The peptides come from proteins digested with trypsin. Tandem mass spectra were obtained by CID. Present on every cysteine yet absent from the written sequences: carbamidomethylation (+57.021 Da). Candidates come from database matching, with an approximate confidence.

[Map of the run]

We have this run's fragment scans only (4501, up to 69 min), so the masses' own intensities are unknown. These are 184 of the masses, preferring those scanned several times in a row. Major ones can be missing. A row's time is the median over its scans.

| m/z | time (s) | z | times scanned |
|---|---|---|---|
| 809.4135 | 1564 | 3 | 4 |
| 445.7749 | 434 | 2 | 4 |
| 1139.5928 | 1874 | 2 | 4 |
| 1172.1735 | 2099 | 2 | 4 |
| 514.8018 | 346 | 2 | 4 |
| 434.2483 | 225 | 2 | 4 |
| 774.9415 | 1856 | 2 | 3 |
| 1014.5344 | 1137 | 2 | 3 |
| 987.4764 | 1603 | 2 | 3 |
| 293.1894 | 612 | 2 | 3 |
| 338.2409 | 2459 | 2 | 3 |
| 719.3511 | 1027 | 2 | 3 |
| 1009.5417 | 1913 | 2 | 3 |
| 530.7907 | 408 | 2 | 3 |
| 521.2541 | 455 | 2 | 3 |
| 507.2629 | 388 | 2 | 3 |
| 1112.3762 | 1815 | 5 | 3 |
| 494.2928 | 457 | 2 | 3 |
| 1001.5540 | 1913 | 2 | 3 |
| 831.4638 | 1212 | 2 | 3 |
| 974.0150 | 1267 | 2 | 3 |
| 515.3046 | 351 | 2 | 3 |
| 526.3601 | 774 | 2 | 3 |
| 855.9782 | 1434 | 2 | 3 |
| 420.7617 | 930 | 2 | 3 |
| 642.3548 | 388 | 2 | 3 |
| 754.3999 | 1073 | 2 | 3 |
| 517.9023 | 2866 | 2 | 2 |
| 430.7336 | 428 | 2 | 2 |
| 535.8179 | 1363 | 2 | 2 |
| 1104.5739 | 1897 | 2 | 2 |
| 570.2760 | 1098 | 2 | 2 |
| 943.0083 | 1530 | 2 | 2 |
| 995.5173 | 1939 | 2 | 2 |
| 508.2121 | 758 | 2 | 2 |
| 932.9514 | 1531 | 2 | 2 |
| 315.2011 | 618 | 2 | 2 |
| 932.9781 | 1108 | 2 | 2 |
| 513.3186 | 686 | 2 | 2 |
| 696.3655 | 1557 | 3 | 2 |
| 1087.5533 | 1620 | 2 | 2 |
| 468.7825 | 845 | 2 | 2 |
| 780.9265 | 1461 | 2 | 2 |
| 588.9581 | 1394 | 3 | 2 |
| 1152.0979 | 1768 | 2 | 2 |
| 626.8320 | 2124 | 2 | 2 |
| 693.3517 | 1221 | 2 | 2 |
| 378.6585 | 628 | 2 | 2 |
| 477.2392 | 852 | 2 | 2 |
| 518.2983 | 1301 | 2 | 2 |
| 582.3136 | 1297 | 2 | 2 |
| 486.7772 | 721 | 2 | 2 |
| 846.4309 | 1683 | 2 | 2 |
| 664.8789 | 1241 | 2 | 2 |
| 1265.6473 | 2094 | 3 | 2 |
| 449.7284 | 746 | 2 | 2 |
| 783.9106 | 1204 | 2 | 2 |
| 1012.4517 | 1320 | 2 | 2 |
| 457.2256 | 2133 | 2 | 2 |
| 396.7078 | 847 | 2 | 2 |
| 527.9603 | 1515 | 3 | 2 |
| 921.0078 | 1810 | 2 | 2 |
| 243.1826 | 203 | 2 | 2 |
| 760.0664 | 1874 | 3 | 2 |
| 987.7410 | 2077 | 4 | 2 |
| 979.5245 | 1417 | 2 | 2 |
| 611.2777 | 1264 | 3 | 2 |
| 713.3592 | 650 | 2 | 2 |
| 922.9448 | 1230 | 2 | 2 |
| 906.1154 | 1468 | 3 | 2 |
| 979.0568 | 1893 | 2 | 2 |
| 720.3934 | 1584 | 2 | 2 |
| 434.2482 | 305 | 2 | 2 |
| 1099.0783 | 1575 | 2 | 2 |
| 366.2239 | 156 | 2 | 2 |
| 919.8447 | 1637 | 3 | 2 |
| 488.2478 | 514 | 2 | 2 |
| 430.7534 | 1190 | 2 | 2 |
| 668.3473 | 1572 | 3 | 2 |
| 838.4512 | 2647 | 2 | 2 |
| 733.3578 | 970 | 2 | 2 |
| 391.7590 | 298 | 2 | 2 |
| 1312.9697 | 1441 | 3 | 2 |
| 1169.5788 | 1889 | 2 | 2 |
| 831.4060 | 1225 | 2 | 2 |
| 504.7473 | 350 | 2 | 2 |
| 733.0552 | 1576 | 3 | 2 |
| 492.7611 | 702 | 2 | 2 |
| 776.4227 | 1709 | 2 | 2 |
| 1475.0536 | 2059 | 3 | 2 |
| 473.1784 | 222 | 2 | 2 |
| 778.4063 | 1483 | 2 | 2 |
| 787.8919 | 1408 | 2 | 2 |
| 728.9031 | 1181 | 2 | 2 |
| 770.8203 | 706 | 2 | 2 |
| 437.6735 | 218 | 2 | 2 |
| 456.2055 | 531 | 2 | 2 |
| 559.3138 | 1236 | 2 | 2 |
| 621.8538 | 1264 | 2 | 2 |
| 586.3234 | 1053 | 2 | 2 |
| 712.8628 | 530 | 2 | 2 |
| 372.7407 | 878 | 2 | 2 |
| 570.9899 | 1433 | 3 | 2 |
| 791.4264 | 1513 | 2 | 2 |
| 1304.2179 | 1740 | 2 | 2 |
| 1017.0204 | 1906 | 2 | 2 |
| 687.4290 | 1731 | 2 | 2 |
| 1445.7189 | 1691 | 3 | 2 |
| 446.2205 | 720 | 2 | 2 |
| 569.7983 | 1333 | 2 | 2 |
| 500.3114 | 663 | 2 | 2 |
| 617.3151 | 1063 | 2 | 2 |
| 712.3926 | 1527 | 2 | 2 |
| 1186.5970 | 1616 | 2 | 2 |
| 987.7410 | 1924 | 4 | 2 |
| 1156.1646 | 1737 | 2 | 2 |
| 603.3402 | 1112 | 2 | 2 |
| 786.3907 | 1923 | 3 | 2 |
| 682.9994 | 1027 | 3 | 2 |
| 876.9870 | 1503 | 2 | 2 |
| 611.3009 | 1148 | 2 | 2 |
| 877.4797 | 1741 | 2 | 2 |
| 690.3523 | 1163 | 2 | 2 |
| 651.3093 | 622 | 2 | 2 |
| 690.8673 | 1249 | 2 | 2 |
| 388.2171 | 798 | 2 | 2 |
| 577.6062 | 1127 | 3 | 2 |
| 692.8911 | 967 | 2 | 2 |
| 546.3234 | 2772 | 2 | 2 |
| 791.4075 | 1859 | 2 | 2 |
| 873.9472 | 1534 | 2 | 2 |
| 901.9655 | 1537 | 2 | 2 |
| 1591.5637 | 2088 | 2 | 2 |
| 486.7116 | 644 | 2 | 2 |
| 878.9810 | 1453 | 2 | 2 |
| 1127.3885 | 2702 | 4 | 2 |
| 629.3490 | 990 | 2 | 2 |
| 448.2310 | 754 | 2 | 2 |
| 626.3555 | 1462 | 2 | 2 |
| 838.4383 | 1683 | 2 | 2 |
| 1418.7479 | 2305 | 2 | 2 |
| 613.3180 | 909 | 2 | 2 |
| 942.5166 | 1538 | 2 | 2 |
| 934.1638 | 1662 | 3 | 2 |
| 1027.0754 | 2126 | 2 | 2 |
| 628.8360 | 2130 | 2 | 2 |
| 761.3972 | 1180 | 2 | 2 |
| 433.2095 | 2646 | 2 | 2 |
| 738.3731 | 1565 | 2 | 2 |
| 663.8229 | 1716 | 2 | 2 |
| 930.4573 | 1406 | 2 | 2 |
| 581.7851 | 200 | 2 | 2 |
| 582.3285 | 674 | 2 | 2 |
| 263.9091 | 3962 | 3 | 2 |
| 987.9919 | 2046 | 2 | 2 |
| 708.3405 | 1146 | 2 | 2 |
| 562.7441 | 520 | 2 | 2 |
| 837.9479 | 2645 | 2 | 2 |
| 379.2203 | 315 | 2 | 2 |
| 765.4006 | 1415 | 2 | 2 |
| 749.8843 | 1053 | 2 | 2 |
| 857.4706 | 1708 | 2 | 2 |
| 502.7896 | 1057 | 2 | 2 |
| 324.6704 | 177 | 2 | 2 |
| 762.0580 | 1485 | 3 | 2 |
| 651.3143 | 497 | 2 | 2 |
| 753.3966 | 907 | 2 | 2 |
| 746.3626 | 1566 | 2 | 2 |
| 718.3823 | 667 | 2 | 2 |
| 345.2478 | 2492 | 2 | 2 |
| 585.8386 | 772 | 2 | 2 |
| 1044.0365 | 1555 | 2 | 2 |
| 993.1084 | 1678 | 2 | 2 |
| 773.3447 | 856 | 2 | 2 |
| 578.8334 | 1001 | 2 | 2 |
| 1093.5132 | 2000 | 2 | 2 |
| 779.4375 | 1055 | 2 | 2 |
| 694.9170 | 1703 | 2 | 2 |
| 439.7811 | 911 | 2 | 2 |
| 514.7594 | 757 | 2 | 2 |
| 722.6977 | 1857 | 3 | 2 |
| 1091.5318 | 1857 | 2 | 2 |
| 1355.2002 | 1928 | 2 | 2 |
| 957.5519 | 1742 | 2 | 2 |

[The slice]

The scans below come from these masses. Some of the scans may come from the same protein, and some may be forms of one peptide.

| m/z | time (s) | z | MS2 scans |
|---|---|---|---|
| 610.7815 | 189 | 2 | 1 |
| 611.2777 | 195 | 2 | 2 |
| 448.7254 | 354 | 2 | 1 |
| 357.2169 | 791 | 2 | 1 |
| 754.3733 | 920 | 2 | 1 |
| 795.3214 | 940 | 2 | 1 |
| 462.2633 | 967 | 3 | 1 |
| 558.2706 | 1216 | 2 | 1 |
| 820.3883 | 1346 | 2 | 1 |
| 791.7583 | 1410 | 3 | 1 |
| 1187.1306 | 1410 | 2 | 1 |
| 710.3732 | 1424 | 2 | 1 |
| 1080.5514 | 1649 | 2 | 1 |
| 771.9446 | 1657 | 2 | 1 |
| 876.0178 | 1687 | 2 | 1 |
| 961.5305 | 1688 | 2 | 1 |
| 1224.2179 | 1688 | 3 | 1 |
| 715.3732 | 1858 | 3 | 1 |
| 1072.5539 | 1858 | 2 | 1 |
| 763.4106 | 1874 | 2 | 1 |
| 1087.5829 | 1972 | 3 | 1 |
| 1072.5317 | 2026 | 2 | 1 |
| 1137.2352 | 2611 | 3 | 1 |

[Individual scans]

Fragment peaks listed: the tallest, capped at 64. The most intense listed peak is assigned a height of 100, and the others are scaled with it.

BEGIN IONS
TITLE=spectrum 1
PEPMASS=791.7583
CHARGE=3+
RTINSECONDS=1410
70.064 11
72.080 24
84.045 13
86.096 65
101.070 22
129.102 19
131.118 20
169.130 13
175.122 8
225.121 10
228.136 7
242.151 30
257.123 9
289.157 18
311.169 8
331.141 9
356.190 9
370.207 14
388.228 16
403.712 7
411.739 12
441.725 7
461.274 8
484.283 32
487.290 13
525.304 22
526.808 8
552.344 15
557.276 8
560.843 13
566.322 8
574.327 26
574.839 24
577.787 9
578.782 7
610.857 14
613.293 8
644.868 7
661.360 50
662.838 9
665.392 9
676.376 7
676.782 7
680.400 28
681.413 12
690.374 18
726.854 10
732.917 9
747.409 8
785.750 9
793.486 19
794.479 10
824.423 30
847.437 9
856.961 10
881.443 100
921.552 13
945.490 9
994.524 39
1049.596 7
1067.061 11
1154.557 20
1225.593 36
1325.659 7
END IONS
Peptide candidates:
1. IQKNPVLQQVACLGYSSVVNR, 99%
Ion assignments:
881.443: y8
86.096: Imm-L/I
661.360: y6
994.524: y9
1225.593: y11
484.283: b4
824.423: y7
242.151: b2
680.400: b6
574.327: y5
574.839: b10²⁺
72.080: Imm-V
101.070: Imm-Q
525.304: b9²⁺
1154.557: y10
793.486: b7
690.374: b12²⁺
289.157: y2
388.228: y3
370.207: int LQQ
921.552: b8
487.290: y4
84.045: Imm-Q-NH3
70.064: Imm-P
225.121: b2-NH3
856.961: b15²⁺
726.854: y13²⁺
847.437: y15²⁺
665.392: int PVLQQV
662.838: y12²⁺
257.123: int QQ
785.750: p-H2O³⁺
356.190: int QQV
331.141: int VAC
577.787: y10²⁺
945.490: y17²⁺
175.122: y1
311.169: int NPV
613.293: y11²⁺
566.322: b10-NH3²⁺
461.274: b8²⁺
1049.596: b9
403.712: y7-H2O²⁺

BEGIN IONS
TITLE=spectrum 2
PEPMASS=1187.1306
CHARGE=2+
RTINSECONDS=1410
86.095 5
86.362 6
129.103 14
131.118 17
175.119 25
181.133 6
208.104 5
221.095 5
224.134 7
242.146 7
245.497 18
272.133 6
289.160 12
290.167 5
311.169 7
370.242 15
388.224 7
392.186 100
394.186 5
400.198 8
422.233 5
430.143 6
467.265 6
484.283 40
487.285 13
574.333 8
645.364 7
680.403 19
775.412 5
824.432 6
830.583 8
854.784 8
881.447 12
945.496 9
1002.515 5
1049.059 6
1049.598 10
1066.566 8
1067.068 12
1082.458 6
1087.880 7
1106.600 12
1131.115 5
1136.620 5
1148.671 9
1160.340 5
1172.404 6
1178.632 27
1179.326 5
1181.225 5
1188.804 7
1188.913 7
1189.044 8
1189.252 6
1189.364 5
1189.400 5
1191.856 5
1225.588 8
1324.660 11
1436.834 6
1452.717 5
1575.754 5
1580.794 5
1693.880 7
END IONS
Same neutral mass as scan 1, at another charge and at about the same time. The peaks in common include that scan's y1, y2, y3, y5, y7, y8, y11 and y17²⁺.
Peptide candidates:
1. IQKNPVLQQVACLGYSSVVNR, 99%
Ion assignments:
484.283: b4
1178.632: p-NH3²⁺
175.119: y1
680.403: b6
370.242: b3
289.160: y2
881.447: y8
1067.068: y19²⁺ isotope
1324.660: y12
1049.598: b9
1148.671: b10
945.496: y17²⁺
1225.588: y11
574.333: y5
1066.566: y19²⁺
388.224: y3
224.134: b2-H2O
242.146: b2
1693.880: y15
311.169: int NPV
824.432: y7
272.133: y2-NH3
467.265: b4-NH3
86.095: Imm-L/I
1580.794: y14
1452.717: y13
1002.515: y18²⁺
775.412: b14²⁺

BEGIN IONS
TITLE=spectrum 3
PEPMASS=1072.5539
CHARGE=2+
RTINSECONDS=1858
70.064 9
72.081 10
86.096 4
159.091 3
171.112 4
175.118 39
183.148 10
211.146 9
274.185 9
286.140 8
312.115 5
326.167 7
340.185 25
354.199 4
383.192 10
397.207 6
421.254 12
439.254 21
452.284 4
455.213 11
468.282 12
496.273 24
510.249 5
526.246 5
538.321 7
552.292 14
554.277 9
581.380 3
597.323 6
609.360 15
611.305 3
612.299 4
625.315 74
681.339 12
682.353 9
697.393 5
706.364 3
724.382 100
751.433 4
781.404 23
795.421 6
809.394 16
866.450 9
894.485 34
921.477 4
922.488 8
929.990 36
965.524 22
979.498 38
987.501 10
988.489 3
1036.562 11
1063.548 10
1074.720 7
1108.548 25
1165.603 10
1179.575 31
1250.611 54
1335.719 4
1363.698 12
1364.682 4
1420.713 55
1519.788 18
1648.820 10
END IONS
Peptide candidates:
1. VADPIEVGIAAEGLQEMFVR, 99%
Ion assignments:
724.382: b7
625.315: b6
1420.713: y13
1250.611: y11
175.118: y1
979.498: y8
929.990: y17²⁺
894.485: b9
1179.575: y10
340.185: int PIE
1108.548: y9
496.273: b5
781.404: b8
965.524: b10
439.254: int PIEV
1519.788: y14
809.394: y6
609.360: int PIEVGI
552.292: y4
421.254: y3
1363.698: y12
681.339: y5
468.282: a5
455.213: int DPIE
1036.562: b11
1165.603: b12
1648.820: y15
383.192: b4
1063.548: p-H2O²⁺
987.501: y18²⁺
72.081: Imm-V
682.353: y12²⁺
274.185: y2
70.064: Imm-P
286.140: b3
922.488: y7
326.167: int DPI
397.207: int ADPI
597.323: a6
86.096: Imm-L/I
1335.719: b14
921.477: y17-NH3²⁺
171.112: b2
706.364: b7-H2O

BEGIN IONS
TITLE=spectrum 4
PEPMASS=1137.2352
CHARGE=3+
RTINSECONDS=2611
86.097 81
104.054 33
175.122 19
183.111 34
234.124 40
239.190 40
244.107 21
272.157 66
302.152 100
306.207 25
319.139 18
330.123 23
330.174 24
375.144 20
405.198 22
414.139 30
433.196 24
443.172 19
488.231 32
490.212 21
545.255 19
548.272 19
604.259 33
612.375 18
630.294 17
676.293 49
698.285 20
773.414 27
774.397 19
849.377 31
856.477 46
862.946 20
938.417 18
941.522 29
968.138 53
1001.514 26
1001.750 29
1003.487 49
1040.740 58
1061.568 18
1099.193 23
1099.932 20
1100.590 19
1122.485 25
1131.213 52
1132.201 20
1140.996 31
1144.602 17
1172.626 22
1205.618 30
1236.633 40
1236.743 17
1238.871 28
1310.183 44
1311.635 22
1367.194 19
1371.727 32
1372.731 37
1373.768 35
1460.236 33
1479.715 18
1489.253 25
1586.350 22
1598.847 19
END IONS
Peptide candidates:
1. IGMMGWNFGQFEEGILNISLAVLDHSLNFR via the M+1 peak, 99%
Protein: protein-glutamine gamma-glutamyltransferase (TGM3, F6YMM5)
Ion assignments:
302.152: b3
86.097: Imm-L/I
272.157: int SLA
1131.213: p-NH3³⁺
676.293: b6
856.477: y15²⁺
1310.183: y23²⁺
1236.633: y22²⁺
1372.731: y12 isotope
1460.236: y25²⁺
104.054: Imm-M
1371.727: y12
941.522: y17²⁺
773.414: y6
1001.514: y8
1122.485: b10
433.196: b4
405.198: a4
490.212: b5
1598.847: y14
1100.590: y9
1367.194: y24²⁺
175.122: y1
1061.568: y19-H2O²⁺
319.139: int NFG

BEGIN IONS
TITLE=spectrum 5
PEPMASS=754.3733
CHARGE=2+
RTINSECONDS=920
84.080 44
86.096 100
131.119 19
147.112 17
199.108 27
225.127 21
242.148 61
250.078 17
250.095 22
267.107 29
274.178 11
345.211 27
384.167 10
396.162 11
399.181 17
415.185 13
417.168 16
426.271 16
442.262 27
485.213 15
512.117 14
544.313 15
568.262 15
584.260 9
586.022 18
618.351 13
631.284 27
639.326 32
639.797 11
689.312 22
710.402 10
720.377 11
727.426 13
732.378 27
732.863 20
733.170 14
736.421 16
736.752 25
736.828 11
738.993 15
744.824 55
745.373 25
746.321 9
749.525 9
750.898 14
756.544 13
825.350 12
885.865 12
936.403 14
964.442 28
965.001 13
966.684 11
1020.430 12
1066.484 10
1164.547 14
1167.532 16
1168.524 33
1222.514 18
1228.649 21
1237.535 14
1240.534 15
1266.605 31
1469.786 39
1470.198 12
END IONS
Peptide candidates:
1. IQVTIQAGDQAPTK, carrying a calcium ion in place of two protons (+37.947 Da) at an undetermined site, 90%
Ion assignments:
86.096: Imm-L/I
242.148: b2
84.080: Imm-K-NH3
1266.605: y12
964.442: b9
442.262: b4
345.211: y3
745.373: p-H2O²⁺
689.312: y13-NH3²⁺
225.127: b2-NH3
147.112: y1
1167.532: y11
736.421: b7-H2O
544.313: y5
825.350: y8
1066.484: y10
584.260: y11²⁺

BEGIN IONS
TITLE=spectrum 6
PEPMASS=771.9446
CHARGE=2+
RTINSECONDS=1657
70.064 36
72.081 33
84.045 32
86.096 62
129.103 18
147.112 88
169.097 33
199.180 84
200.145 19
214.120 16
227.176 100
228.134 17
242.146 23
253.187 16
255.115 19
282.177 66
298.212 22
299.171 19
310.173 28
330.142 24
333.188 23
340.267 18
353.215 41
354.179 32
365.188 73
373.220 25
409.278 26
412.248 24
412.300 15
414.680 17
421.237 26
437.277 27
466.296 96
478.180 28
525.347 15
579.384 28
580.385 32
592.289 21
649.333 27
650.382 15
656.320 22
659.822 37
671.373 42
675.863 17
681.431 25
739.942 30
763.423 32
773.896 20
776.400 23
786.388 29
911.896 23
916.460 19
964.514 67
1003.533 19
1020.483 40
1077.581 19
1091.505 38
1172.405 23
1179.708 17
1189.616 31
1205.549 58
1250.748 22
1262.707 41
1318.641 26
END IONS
Peptide candidates:
1. PALALITTIANVAM[+15.9949]K, 99%
Ion assignments:
466.296: b5
147.112: y1
365.188: y3
964.514: y9
282.177: b3
86.096: Imm-L/I
353.215: b4
70.064: Imm-P
169.097: b2
72.081: Imm-V
763.423: p-NH3²⁺
739.942: p-CH4SO²⁺
579.384: b6
649.333: y6
298.212: int LAL
1077.581: y10
299.171: int IAN
129.103: y1-H2O

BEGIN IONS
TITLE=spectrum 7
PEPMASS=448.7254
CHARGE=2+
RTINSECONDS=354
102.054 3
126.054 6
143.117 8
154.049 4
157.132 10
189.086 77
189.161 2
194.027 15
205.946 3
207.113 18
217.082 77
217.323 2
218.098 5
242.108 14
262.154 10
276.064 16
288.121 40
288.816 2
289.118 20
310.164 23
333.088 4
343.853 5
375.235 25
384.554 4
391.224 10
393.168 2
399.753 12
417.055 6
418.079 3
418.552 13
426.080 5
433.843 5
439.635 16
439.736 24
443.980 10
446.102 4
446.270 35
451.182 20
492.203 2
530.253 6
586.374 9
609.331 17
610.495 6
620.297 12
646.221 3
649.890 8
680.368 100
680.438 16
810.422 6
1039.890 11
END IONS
Peptide candidates:
1. SEAYAISR, 98%
Ion assignments:
680.368: y6
217.082: b2
189.086: a2
288.121: b3
446.270: y4
375.235: y3
451.182: b4
609.331: y5
262.154: y2
102.054: Imm-E

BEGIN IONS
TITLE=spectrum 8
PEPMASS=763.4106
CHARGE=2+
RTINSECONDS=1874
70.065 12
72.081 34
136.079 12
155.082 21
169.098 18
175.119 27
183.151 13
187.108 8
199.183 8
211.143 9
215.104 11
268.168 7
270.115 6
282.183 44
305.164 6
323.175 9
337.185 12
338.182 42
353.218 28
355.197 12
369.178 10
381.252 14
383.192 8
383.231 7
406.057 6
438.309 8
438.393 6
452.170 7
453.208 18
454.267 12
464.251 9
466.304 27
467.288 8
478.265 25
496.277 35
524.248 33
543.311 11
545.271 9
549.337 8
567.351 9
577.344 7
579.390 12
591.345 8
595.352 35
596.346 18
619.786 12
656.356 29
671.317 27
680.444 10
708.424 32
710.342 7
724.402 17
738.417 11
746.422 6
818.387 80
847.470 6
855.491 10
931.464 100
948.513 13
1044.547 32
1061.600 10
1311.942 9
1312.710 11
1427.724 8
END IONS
Peptide candidates:
1. VDGPILIFFADYR, 90%
Ion assignments:
931.464: y7
818.387: y6
338.182: y2
595.352: b6
72.081: Imm-V
524.248: y4
1044.547: y8
708.424: b7
656.356: y11²⁺
671.317: y5
175.119: y1
155.082: int GP
453.208: y3
381.252: int GPIL
183.151: int PI-CO
70.065: Imm-P
215.104: b2
369.178: b4
855.491: b8
464.251: b5-H2O
567.351: a6
211.143: int PI
383.192: int DGPI
187.108: a2
577.344: b6-H2O
268.168: int GPI

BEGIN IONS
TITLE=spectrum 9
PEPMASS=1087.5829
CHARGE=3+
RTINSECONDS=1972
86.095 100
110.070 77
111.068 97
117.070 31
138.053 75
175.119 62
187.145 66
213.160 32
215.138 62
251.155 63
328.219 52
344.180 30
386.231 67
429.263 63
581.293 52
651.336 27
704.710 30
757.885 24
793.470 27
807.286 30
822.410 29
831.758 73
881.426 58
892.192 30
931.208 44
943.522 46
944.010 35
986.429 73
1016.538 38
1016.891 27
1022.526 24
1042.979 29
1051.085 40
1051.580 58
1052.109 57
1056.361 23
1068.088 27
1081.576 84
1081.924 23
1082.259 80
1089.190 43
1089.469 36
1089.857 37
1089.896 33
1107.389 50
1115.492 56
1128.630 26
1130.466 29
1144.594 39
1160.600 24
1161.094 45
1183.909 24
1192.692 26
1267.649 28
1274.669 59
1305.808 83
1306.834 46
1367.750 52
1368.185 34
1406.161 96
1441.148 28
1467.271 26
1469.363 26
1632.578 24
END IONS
Peptide candidates:
1. TLLTVSLTLHLLQADEHTLPIAADLMTSSR, 70%
2. none of these, 30%
Ion assignments:
86.095: Imm-L/I
1081.576: p-H2O³⁺
1305.808: b12
1082.259: p-NH3³⁺ isotope
110.070: Imm-H
187.145: a2
429.263: b4
215.138: b2
175.119: y1
1274.669: y12
328.219: b3
581.293: y11²⁺
943.522: b17²⁺
1467.271: y27²⁺
1081.924: p-NH3³⁺

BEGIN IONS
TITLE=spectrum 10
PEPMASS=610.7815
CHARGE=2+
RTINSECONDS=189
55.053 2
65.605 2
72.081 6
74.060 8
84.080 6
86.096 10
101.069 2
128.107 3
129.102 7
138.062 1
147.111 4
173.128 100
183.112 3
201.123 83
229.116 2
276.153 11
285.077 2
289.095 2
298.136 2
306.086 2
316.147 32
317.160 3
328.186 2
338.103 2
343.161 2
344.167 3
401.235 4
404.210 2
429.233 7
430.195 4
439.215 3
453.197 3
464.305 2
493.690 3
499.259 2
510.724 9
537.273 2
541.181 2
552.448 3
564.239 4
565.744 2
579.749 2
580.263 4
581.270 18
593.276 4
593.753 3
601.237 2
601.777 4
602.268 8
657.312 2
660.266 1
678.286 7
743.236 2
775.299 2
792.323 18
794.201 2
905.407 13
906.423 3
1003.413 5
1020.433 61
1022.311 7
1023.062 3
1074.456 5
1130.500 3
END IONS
Peptide candidates:
1. TVDLNNCQEK, 99%
Ion assignments:
173.128: a2
201.123: b2
1020.433: y8
316.147: b3
792.323: y6
905.407: y7
276.153: y2
86.096: Imm-L/I
510.724: y8²⁺
74.060: a1
602.268: p-NH3²⁺
678.286: y5
429.233: b4
129.102: y1-H2O
84.080: Imm-K-NH3
72.081: Imm-V
1003.413: y8-NH3
601.777: p-H2O²⁺
401.235: a4
147.111: y1
564.239: y4
183.112: b2-H2O
101.069: Imm-Q
298.136: b3-H2O
404.210: y3
775.299: y6-NH3
657.312: b6
343.161: int DLN
289.095: int CQ
229.116: int DL
328.186: int VDL
660.266: y5-H2O

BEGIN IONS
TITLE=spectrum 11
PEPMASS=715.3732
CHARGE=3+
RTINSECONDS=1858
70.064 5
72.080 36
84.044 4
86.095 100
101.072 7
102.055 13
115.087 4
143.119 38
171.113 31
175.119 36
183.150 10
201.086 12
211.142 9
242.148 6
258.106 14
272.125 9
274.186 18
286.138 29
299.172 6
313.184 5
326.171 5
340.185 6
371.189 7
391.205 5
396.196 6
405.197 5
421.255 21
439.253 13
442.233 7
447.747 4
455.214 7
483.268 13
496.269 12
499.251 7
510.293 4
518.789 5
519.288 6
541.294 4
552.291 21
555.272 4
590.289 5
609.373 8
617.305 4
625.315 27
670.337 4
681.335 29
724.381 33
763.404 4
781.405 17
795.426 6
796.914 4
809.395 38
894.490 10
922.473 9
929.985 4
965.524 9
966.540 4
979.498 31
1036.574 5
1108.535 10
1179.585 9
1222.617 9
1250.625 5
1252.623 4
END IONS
Same neutral mass as scan 3, in a different charge state and at about the same time. Shared peaks include that scan's y5, y6, y7, y8, y9, y10, y11 and y17²⁺.
Peptide candidates:
1. VADPIEVGIAAEGLQEMFVR, 99%
Ion assignments:
86.095: Imm-L/I
143.119: a2
809.395: y6
175.119: y1
72.080: Imm-V
724.381: b7
979.498: y8
171.113: b2
286.138: b3
681.335: y5
625.315: b6
552.291: y4
421.255: y3
274.186: y2
781.405: b8
258.106: int QE
102.055: Imm-E
439.253: int PIEV
201.086: int AE
496.269: b5
1108.535: y9
894.490: b9
183.150: int PI-CO
1179.585: y10
272.125: int AAE
1222.617: b13
965.524: b10
922.473: y7
211.142: int PI
101.072: Imm-Q
455.214: int DPIE
371.189: int LQE
396.196: y6-H2O²⁺
340.185: int PIE
299.172: int GLQ
242.148: int LQ
313.184: int GIAA
1250.625: y11
590.289: y10²⁺
326.171: int DPI
70.064: Imm-P
405.197: y6²⁺
1036.574: b11
617.305: y11-NH3²⁺
84.044: Imm-E-H2O
929.985: y17²⁺
763.404: b8-H2O

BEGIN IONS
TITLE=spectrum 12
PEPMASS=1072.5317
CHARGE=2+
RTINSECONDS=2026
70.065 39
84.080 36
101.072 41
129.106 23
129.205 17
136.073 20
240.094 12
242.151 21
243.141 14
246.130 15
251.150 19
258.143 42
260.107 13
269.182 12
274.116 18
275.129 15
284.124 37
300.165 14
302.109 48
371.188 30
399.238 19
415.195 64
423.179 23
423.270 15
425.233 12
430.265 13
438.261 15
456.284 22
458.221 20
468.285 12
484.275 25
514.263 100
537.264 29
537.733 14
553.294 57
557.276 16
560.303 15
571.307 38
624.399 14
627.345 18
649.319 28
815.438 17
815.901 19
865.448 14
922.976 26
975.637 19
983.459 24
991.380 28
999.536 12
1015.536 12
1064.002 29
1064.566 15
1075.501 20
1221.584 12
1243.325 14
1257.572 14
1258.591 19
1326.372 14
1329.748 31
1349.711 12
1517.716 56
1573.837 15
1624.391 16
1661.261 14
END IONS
Peptide candidates:
1. DWLVIPDAAAAYIYEAVNK + a sodium ion in place of a proton (+21.982 Da) (site open), 40%
2. none of these, 60%
Ion assignments:
514.263: b4
415.195: b3
1517.716: y14
302.109: b2
70.065: Imm-P
84.080: Imm-K-NH3
136.073: Imm-Y
399.238: int WLV
815.901: y15²⁺
274.116: a2
627.345: b5
560.303: y5
865.448: y16²⁺

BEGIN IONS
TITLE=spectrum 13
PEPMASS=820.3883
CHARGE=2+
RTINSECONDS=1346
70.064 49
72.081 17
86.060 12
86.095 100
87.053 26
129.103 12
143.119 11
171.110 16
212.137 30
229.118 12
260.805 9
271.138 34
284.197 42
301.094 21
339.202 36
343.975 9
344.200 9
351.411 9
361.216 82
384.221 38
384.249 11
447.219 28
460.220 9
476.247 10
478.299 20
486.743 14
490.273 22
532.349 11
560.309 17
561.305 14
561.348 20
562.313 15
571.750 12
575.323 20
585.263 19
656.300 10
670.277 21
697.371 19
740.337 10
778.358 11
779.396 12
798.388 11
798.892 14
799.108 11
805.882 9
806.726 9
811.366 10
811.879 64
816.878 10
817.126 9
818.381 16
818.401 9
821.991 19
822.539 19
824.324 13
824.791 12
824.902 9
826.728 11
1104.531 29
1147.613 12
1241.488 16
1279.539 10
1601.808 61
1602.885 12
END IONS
Peptide candidates:
1. AVLVDLEPGTMDSVR plus a calcium ion in place of two protons (+37.947 Da), site not determined, 25%
2. none of these, 75%
Protein: Tubulin beta chain (TUBB4A, A0A3Q2H3R5), if the peptide is right
Ion assignments:
86.095: Imm-L/I
361.216: y3
811.879: p-NH3²⁺
70.064: Imm-P
284.197: b3
1104.531: y10
670.277: y12-NH3²⁺
72.081: Imm-V
171.110: b2
143.119: a2
778.358: b7
1279.539: b12
811.366: p-H2O²⁺
476.247: y4

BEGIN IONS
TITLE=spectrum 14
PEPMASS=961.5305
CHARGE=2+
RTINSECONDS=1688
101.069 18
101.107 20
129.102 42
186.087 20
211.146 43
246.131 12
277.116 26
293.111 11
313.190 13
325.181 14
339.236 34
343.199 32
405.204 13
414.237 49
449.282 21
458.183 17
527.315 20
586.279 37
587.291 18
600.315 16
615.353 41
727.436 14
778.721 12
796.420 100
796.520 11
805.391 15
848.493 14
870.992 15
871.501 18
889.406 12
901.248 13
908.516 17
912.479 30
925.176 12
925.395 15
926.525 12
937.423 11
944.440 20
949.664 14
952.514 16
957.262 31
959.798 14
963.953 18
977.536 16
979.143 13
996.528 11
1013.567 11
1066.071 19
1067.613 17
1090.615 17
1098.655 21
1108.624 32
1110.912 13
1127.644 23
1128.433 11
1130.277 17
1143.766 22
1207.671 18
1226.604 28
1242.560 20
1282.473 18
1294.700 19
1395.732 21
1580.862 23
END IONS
Peptide candidates:
1. LTQALTGQLSIPIKFEY, 99%
Ion assignments:
796.420: y6
414.237: b4
586.279: y4
339.236: int PIK
343.199: b3
1108.624: b11-H2O
1395.732: y12
527.315: b5
101.107: Imm-K
1294.700: y11
871.501: b16²⁺ isotope
908.516: b9-H2O
458.183: y3
952.514: p-H2O²⁺
870.992: b16²⁺
325.181: b3-H2O
926.525: b9
1013.567: b10
293.111: y2-H2O
996.528: y8

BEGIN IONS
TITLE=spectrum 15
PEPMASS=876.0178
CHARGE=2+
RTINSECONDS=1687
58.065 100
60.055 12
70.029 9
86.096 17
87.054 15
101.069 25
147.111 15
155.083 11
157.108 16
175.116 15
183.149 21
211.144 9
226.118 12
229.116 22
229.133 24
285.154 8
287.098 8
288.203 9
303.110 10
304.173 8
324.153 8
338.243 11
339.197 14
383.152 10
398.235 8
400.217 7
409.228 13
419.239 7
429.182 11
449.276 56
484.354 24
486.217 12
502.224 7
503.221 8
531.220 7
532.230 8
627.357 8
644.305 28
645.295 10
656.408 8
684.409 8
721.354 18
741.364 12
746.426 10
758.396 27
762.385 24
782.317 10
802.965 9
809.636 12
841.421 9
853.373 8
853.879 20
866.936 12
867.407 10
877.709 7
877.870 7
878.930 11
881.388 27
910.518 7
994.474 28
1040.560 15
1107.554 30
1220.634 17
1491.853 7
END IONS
Peptide candidates:
1. RFPAVLPQMPLQLIK, 45%
2. none of these, 55%
Ion assignments:
101.069: Imm-Q
86.096: Imm-L/I
1040.560: b9
147.111: y1
746.426: b13²⁺
802.965: b14²⁺
684.409: b6
304.173: b2
1491.853: b13

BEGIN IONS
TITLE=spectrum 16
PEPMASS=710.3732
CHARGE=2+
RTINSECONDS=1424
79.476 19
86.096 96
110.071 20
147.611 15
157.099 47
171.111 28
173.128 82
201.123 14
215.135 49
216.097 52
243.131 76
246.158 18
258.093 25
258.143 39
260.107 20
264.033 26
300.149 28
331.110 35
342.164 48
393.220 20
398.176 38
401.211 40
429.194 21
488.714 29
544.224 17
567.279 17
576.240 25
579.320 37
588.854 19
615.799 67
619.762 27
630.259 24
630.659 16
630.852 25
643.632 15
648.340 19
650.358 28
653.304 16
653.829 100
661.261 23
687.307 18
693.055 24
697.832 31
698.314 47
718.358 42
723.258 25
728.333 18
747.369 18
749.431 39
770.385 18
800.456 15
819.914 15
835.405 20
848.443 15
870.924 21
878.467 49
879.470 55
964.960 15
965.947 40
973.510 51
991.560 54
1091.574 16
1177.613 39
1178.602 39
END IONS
Peptide candidates:
1. IEGQ[+0.9840]LEVASVFAR, 99%
Ion assignments:
653.829: y12²⁺
86.096: Imm-L/I
243.131: b2
879.470: y8 isotope
991.560: y9
878.467: y8
215.135: a2
749.431: y7
1177.613: y11
258.143: int VAS
579.320: y5
650.358: y6
300.149: b3
429.194: b4
393.220: y3
770.385: b7
246.158: y2
653.304: b6-H2O

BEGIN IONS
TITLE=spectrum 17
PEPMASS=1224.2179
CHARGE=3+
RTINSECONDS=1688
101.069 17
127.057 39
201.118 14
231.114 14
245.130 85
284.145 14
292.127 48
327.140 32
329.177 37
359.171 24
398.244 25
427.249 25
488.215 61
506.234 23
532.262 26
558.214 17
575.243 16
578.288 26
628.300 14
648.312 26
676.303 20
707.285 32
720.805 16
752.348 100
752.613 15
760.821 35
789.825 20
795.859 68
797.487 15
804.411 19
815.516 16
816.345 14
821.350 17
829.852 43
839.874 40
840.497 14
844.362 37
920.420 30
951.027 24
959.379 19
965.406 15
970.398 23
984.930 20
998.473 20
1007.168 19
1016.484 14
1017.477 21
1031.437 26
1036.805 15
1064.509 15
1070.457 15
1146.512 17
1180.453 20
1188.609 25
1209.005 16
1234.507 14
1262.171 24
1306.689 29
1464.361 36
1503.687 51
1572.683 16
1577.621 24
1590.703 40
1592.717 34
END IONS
Peptide candidates:
1. YYGSGALMTSAMSEQVYQISPFNEPDGVAAMEAR, 60%
2. none of these, 40%
Ion assignments:
752.348: y14²⁺
795.859: y15²⁺
488.215: int PFNE
1503.687: y14
1590.703: y15
327.140: b2
648.312: y6
1031.437: b10
359.171: int PFN
506.234: y4
998.473: y10-H2O
804.411: y8
1572.683: y15-H2O
1016.484: y10

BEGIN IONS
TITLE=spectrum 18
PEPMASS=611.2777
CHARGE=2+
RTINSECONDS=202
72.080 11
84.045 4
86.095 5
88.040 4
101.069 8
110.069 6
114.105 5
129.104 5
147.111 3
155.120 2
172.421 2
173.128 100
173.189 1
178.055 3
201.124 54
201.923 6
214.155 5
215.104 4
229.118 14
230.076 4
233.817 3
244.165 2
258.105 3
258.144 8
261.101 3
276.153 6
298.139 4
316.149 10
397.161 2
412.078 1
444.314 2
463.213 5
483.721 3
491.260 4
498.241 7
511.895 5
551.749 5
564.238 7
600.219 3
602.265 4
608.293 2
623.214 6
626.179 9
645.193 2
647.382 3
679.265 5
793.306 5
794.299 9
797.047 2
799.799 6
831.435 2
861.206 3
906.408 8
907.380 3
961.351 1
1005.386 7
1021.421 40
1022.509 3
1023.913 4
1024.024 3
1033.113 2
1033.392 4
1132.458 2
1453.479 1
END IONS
Compared with scan 10, the neutral mass is about 0.99 Da heavier. Recurring here: that scan's b2, b3, y1, y2 and y4. Moved by the same mass: scan 10's y5 to 679.265, y6 to 793.306, y7 to 906.408, y8 to 1021.421.
Peptide candidates:
1. TVDLNN[+0.9840]CQEK, 85%
2. none of these, 15%
Ion assignments:
173.128: a2
201.124: b2
1021.421: y8
229.118: int DL
72.080: Imm-V
316.149: b3
906.408: y7
258.144: y2-H2O
564.238: y4
276.153: y2
793.306: y6
86.095: Imm-L/I
679.265: y5
551.749: y9-H2O²⁺
298.139: b3-H2O
84.045: Imm-E-H2O
230.076: int NN[+0.9840]
602.265: p-H2O²⁺
88.040: Imm-D
258.105: int QE
147.111: y1
397.161: y6²⁺

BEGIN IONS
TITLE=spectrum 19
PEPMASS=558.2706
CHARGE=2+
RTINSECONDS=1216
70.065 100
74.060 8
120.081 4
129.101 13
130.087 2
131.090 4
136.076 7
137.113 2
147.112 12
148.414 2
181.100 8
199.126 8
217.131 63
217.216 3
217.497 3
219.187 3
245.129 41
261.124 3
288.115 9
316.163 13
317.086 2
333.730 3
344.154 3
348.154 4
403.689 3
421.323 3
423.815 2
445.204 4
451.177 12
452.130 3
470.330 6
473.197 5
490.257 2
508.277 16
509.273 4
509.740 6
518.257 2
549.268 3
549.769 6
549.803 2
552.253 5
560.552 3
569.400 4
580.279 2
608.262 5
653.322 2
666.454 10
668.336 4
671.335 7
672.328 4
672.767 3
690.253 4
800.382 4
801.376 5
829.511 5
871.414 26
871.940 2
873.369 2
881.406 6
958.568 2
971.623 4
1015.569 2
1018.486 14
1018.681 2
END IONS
Peptide candidates:
1. PFAEYPTYK, 99%
Ion assignments:
70.065: Imm-P
217.131: a2
245.129: b2
871.414: y7
508.277: y4
1018.486: y8
316.163: b3
129.101: y1-H2O
147.112: y1
74.060: Imm-T
136.076: Imm-Y
671.335: y5
549.769: p-NH3²⁺
509.740: y8²⁺
608.262: b5
348.154: int FAE
800.382: y6
445.204: b4
120.081: Imm-F
549.268: p-H2O²⁺
130.087: y1-NH3
653.322: y5-H2O
490.257: y4-H2O

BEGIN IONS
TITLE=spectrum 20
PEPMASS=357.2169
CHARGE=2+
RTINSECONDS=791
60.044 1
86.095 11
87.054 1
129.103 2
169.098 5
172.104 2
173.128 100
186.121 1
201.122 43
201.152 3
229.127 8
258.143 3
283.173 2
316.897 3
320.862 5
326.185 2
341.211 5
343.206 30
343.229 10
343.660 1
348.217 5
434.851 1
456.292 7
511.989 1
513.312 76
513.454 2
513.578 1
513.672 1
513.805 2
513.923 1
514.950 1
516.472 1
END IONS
Peptide candidates:
1. SLGIPAR, 70%
2. none of these, 30%
Protein: protein-glutamine gamma-glutamyltransferase (TGM3, F6YMM5), if the peptide is right
Ion assignments:
173.128: a2
513.312: y5
201.122: b2
343.206: y3
86.095: Imm-L/I
229.127: y2-NH3
456.292: y4
169.098: int PA
348.217: p-H2O²⁺
258.143: b3
326.185: y3-NH3
60.044: a1

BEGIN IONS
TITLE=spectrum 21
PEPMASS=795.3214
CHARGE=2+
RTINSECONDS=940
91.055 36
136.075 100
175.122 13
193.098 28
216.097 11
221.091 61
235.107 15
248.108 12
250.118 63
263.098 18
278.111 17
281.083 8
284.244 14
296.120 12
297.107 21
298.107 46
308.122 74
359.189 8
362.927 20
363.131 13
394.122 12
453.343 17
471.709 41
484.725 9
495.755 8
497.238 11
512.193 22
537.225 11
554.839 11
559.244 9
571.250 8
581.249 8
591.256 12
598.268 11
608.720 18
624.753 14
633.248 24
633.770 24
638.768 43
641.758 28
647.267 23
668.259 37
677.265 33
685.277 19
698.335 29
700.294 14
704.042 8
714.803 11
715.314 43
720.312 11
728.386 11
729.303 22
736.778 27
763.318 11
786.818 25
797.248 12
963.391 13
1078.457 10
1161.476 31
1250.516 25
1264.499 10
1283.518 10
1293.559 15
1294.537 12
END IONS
Peptide candidates:
1. GYSPDKDWETNYD, 60%
2. none of these, 40%
Ion assignments:
136.075: Imm-Y
308.122: b3
250.118: int NY-CO
221.091: b2
638.768: b11-NH3²⁺
1161.476: b10-H2O
193.098: a2
641.758: y10²⁺
786.818: p-NH3²⁺
633.248: y10-NH3²⁺
647.267: b11²⁺
512.193: y4
297.107: y2
685.277: y11²⁺
278.111: int NY
394.122: y3-NH3
763.318: b7
216.097: int TN
1078.457: b9
1264.499: y10-H2O
559.244: int KDWE
581.249: b10-H2O²⁺

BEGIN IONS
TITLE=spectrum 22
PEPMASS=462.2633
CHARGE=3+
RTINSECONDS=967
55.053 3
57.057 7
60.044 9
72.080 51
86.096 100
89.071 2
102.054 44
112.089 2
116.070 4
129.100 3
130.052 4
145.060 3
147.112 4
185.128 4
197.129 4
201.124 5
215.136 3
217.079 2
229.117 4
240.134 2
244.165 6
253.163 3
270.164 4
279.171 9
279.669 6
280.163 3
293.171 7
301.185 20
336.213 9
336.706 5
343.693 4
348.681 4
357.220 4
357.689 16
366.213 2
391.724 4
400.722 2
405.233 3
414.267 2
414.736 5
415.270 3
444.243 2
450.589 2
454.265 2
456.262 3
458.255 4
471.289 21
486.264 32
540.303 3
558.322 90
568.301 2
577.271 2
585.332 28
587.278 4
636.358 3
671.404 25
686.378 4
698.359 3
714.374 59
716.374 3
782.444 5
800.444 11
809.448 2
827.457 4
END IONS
Peptide candidates:
1. IRSEVEISGIGPK, 99%
Ion assignments:
86.096: Imm-L/I
558.322: y6
714.374: b6
72.080: Imm-V
102.054: Imm-E
486.264: b4
585.332: b5
671.404: y7
471.289: y5
301.185: y3
357.689: b6²⁺
800.444: y8
60.044: Imm-S
293.171: b5²⁺
244.165: y2
279.669: y6²⁺
782.444: y8-H2O
201.124: int IS
348.681: b6-H2O²⁺
229.117: int EV
391.724: y8-H2O²⁺
147.112: y1
357.220: b3
686.378: a6
827.457: b7
456.262: p-H2O³⁺
145.060: int SG
253.163: b2-NH3
636.358: y12²⁺
405.233: b7-H2O²⁺
540.303: y6-H2O
129.100: y1-H2O
809.448: b7-H2O
568.301: b5-NH3
454.265: y5-NH3
400.722: y8²⁺
217.079: int SE
414.267: y4

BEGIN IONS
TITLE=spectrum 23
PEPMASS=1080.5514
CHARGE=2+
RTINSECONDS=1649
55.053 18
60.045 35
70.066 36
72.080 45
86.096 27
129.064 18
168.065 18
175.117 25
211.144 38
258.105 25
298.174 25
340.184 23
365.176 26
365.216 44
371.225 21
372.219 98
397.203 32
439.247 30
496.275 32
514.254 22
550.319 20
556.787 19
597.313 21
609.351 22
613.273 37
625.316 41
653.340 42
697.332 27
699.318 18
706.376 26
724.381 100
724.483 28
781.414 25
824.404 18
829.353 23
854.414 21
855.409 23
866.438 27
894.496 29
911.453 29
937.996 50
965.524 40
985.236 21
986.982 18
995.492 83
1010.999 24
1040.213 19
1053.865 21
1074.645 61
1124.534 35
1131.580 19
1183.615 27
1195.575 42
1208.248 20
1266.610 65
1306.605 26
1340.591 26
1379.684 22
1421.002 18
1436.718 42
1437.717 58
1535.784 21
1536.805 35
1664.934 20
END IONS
Relative to scan 11, the neutral mass is about 15.99 Da heavier. Recurring here: that scan's b5, b6, b7, b8, b9, b10 and y1. Shifted by that mass: scan 11's y5 to 697.332, y8 to 995.492, y9 to 1124.534, y10 to 1195.575, y11 to 1266.610.
Peptide candidates:
1. VADPIEVGIAAEGLQEM[+15.9949]FVR, 99%
Ion assignments:
724.381: b7
995.492: y8
1266.610: y11
1437.717: y13 isotope
937.996: y17²⁺
72.080: Imm-V
1436.718: y13
1195.575: y10
625.316: b6
965.524: b10
211.144: int PI
70.066: Imm-P
1124.534: y9
496.275: b5
894.496: b9
697.332: y5
86.096: Imm-L/I
365.176: b4-H2O
706.376: b7-H2O
781.414: b8
175.117: y1
340.184: int PIE
1379.684: y12
1535.784: y14
1131.580: y10-CH4SO
986.982: y18-NH3²⁺
824.404: y15-NH3²⁺

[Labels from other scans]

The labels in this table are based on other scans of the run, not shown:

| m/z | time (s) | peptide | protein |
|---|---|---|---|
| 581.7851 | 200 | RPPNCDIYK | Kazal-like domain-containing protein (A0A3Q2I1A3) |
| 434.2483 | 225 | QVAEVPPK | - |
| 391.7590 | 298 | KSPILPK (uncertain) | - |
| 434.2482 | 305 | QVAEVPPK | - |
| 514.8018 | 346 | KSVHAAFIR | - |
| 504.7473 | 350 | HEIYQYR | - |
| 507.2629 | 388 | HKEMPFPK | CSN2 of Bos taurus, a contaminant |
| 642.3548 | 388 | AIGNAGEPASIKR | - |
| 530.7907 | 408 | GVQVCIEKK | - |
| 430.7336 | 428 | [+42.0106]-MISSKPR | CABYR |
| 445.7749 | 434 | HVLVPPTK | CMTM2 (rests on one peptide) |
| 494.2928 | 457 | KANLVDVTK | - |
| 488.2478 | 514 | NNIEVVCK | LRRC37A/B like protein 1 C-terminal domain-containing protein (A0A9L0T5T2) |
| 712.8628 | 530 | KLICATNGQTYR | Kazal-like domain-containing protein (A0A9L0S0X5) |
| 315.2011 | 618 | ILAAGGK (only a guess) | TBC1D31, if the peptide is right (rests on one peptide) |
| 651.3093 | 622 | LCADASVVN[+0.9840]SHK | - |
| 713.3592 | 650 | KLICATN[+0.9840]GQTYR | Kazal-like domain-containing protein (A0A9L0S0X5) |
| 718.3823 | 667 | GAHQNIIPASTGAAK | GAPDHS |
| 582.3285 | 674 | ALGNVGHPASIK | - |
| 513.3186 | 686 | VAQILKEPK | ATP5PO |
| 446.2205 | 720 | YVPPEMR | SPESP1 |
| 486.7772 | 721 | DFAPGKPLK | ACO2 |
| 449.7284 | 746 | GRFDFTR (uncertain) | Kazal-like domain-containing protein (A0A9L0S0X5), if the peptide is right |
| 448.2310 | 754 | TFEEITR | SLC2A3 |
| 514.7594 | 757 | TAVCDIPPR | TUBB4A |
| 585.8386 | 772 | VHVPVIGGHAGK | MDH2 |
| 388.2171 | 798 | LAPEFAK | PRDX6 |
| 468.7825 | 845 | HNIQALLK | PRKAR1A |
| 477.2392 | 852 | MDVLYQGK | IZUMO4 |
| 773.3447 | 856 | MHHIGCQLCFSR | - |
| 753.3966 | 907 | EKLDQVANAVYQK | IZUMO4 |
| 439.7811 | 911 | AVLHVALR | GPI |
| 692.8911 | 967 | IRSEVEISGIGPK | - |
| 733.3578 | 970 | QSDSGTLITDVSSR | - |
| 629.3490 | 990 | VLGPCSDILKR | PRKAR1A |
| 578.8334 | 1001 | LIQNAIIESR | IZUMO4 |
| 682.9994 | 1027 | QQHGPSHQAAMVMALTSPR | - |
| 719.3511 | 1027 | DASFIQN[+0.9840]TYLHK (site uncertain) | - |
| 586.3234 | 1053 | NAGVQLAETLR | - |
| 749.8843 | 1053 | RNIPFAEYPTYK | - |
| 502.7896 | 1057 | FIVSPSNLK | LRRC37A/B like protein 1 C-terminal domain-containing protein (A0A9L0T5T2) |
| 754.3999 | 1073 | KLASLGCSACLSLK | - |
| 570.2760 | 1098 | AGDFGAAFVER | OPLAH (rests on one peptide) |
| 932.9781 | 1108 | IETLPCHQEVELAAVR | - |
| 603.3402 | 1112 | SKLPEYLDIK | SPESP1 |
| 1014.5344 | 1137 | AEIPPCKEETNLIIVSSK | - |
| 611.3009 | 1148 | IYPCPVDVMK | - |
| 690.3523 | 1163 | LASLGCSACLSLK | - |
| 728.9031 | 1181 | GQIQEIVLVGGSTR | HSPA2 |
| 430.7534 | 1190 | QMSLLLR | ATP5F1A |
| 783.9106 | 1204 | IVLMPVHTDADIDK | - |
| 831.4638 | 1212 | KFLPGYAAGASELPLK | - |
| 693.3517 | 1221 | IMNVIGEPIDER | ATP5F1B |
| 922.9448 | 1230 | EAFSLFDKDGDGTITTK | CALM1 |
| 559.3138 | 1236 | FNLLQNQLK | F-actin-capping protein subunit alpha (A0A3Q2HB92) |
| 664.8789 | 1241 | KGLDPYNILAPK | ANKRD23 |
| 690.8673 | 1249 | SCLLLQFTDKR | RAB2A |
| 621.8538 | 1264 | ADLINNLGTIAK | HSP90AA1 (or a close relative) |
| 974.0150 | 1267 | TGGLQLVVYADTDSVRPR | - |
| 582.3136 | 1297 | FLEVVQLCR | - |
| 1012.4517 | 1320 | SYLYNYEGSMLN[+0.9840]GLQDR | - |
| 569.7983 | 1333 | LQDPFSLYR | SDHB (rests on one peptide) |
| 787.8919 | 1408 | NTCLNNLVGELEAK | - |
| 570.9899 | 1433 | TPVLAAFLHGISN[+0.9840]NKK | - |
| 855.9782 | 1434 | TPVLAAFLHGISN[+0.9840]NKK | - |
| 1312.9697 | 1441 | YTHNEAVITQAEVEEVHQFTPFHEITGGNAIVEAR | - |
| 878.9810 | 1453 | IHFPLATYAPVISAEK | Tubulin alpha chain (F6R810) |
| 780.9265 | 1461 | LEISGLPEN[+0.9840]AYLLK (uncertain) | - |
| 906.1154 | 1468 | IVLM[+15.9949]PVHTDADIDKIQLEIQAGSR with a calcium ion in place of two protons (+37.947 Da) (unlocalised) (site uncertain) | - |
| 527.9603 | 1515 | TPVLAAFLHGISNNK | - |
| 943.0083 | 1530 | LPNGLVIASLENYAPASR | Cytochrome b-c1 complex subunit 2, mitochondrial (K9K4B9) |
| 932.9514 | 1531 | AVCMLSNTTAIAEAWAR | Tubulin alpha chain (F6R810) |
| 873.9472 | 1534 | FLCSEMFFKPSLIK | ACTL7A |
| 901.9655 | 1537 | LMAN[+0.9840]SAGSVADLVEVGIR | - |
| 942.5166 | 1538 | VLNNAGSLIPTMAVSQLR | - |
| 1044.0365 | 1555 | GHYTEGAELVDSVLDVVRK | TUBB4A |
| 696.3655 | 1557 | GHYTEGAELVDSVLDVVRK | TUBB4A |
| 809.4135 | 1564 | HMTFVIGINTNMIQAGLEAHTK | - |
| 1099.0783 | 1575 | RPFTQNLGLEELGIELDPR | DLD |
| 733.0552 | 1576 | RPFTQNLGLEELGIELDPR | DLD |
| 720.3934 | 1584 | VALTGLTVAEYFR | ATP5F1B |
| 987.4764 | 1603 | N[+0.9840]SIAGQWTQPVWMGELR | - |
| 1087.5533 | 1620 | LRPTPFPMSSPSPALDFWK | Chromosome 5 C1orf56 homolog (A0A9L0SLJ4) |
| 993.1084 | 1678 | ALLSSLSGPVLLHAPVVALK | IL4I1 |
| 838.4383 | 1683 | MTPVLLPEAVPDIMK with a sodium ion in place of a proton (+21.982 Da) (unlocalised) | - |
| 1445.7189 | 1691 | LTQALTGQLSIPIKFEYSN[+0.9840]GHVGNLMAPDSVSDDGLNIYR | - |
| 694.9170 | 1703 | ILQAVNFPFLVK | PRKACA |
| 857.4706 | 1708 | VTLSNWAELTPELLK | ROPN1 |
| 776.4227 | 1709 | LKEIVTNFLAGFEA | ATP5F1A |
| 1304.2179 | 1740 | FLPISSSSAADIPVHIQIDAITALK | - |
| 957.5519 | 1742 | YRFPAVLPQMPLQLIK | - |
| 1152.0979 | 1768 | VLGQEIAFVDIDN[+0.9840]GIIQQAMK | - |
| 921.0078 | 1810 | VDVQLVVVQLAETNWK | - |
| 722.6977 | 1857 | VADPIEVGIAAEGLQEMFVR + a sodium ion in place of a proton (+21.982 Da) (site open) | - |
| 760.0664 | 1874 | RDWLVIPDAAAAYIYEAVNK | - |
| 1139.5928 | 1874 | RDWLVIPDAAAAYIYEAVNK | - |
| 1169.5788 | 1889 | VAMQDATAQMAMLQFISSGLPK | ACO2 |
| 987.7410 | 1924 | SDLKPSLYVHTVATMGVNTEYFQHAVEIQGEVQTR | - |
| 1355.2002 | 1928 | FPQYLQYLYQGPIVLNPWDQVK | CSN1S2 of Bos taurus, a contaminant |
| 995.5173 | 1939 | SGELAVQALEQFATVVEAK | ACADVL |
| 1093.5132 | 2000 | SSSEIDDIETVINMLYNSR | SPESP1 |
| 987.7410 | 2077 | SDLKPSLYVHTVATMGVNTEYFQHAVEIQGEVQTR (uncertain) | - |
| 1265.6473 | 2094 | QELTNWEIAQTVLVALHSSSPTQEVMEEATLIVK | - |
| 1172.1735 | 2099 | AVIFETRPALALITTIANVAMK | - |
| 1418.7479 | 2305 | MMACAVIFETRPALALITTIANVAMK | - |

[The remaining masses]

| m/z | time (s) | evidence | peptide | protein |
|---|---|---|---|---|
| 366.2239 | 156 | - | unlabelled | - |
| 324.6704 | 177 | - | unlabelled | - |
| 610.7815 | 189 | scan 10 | TVDLNNCQEK | - |
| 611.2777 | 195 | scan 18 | TVDLNN[+0.9840]CQEK | - |
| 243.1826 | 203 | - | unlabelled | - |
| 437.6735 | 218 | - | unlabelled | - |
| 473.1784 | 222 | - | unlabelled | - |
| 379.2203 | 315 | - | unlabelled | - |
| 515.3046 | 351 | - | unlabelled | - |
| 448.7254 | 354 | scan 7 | SEAYAISR | - |
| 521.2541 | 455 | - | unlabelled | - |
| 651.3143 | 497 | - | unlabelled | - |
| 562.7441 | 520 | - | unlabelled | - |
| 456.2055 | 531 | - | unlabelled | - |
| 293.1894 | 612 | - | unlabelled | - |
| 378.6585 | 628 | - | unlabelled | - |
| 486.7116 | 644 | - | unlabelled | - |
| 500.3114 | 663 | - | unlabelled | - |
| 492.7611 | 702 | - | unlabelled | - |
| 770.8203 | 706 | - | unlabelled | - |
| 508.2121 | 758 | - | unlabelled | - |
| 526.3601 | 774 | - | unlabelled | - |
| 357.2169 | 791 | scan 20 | SLGIPAR (uncertain) | TGM3, if the peptide is right |
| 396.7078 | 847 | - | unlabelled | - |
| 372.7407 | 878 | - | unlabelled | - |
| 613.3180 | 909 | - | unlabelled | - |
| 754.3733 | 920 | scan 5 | IQVTIQAGDQAPTK plus a calcium ion in place of two protons (+37.947 Da), site not determined | - |
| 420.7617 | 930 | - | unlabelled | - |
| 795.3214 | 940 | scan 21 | GYSPDKDWETNYD (uncertain) | - |
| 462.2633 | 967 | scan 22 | IRSEVEISGIGPK | - |
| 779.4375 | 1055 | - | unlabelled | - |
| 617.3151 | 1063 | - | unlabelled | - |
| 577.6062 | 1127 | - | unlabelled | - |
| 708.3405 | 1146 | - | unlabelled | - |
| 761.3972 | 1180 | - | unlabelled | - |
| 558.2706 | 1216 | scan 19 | PFAEYPTYK | - |
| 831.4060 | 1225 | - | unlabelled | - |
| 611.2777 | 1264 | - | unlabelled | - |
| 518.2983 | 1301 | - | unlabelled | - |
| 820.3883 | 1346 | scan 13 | AVLVDLEPGTMDSVR and a calcium ion in place of two protons (+37.947 Da), position not fixed by the fragments (only a guess) | TUBB4A, if the peptide is right |
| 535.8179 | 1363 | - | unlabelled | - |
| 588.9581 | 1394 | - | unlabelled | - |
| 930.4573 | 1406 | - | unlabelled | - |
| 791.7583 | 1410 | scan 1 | IQKNPVLQQVACLGYSSVVNR | - |
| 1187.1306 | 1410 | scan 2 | IQKNPVLQQVACLGYSSVVNR | - |
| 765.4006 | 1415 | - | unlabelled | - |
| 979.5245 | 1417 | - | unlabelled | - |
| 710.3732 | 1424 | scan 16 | IEGQ[+0.9840]LEVASVFAR | - |
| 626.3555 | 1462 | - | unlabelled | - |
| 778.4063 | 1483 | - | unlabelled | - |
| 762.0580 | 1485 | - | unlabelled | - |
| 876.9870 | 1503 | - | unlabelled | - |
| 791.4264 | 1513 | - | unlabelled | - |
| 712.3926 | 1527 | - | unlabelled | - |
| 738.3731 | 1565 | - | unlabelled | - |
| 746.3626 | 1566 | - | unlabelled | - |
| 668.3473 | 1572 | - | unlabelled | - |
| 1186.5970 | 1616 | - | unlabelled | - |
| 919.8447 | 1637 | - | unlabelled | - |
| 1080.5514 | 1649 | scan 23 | VADPIEVGIAAEGLQEM[+15.9949]FVR | - |
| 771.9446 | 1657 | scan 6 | PALALITTIANVAM[+15.9949]K | - |
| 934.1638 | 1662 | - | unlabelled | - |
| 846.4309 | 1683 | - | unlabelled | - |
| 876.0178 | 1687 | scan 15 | RFPAVLPQMPLQLIK (only a guess) | - |
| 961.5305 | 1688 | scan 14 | LTQALTGQLSIPIKFEY | - |
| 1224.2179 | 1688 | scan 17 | YYGSGALMTSAMSEQVYQISPFNEPDGVAAMEAR (uncertain) | - |
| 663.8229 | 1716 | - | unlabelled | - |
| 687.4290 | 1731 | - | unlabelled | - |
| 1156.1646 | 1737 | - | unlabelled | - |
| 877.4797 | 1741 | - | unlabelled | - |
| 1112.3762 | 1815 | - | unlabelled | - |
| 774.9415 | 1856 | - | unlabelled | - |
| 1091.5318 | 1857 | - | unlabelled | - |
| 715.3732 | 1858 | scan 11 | VADPIEVGIAAEGLQEMFVR | - |
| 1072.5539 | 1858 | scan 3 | VADPIEVGIAAEGLQEMFVR | - |
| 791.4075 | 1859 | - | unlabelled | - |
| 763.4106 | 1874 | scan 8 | VDGPILIFFADYR | - |
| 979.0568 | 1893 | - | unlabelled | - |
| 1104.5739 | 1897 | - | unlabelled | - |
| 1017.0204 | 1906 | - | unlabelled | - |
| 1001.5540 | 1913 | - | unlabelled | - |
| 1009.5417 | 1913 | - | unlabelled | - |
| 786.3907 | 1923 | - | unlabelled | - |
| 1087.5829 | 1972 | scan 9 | TLLTVSLTLHLLQADEHTLPIAADLMTSSR (uncertain) | - |
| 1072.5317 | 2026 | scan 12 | DWLVIPDAAAAYIYEAVNK + a sodium ion in place of a proton (+21.982 Da) (site open) (only a guess) | - |
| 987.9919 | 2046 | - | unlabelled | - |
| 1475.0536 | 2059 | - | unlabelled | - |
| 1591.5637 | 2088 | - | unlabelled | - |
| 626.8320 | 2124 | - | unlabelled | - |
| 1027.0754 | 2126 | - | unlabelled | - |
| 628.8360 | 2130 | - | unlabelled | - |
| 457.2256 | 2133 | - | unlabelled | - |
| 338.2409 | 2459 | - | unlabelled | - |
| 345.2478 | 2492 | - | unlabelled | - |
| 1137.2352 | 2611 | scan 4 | IGMMGWNFGQFEEGILNISLAVLDHSLNFR via the M+1 peak | TGM3 |
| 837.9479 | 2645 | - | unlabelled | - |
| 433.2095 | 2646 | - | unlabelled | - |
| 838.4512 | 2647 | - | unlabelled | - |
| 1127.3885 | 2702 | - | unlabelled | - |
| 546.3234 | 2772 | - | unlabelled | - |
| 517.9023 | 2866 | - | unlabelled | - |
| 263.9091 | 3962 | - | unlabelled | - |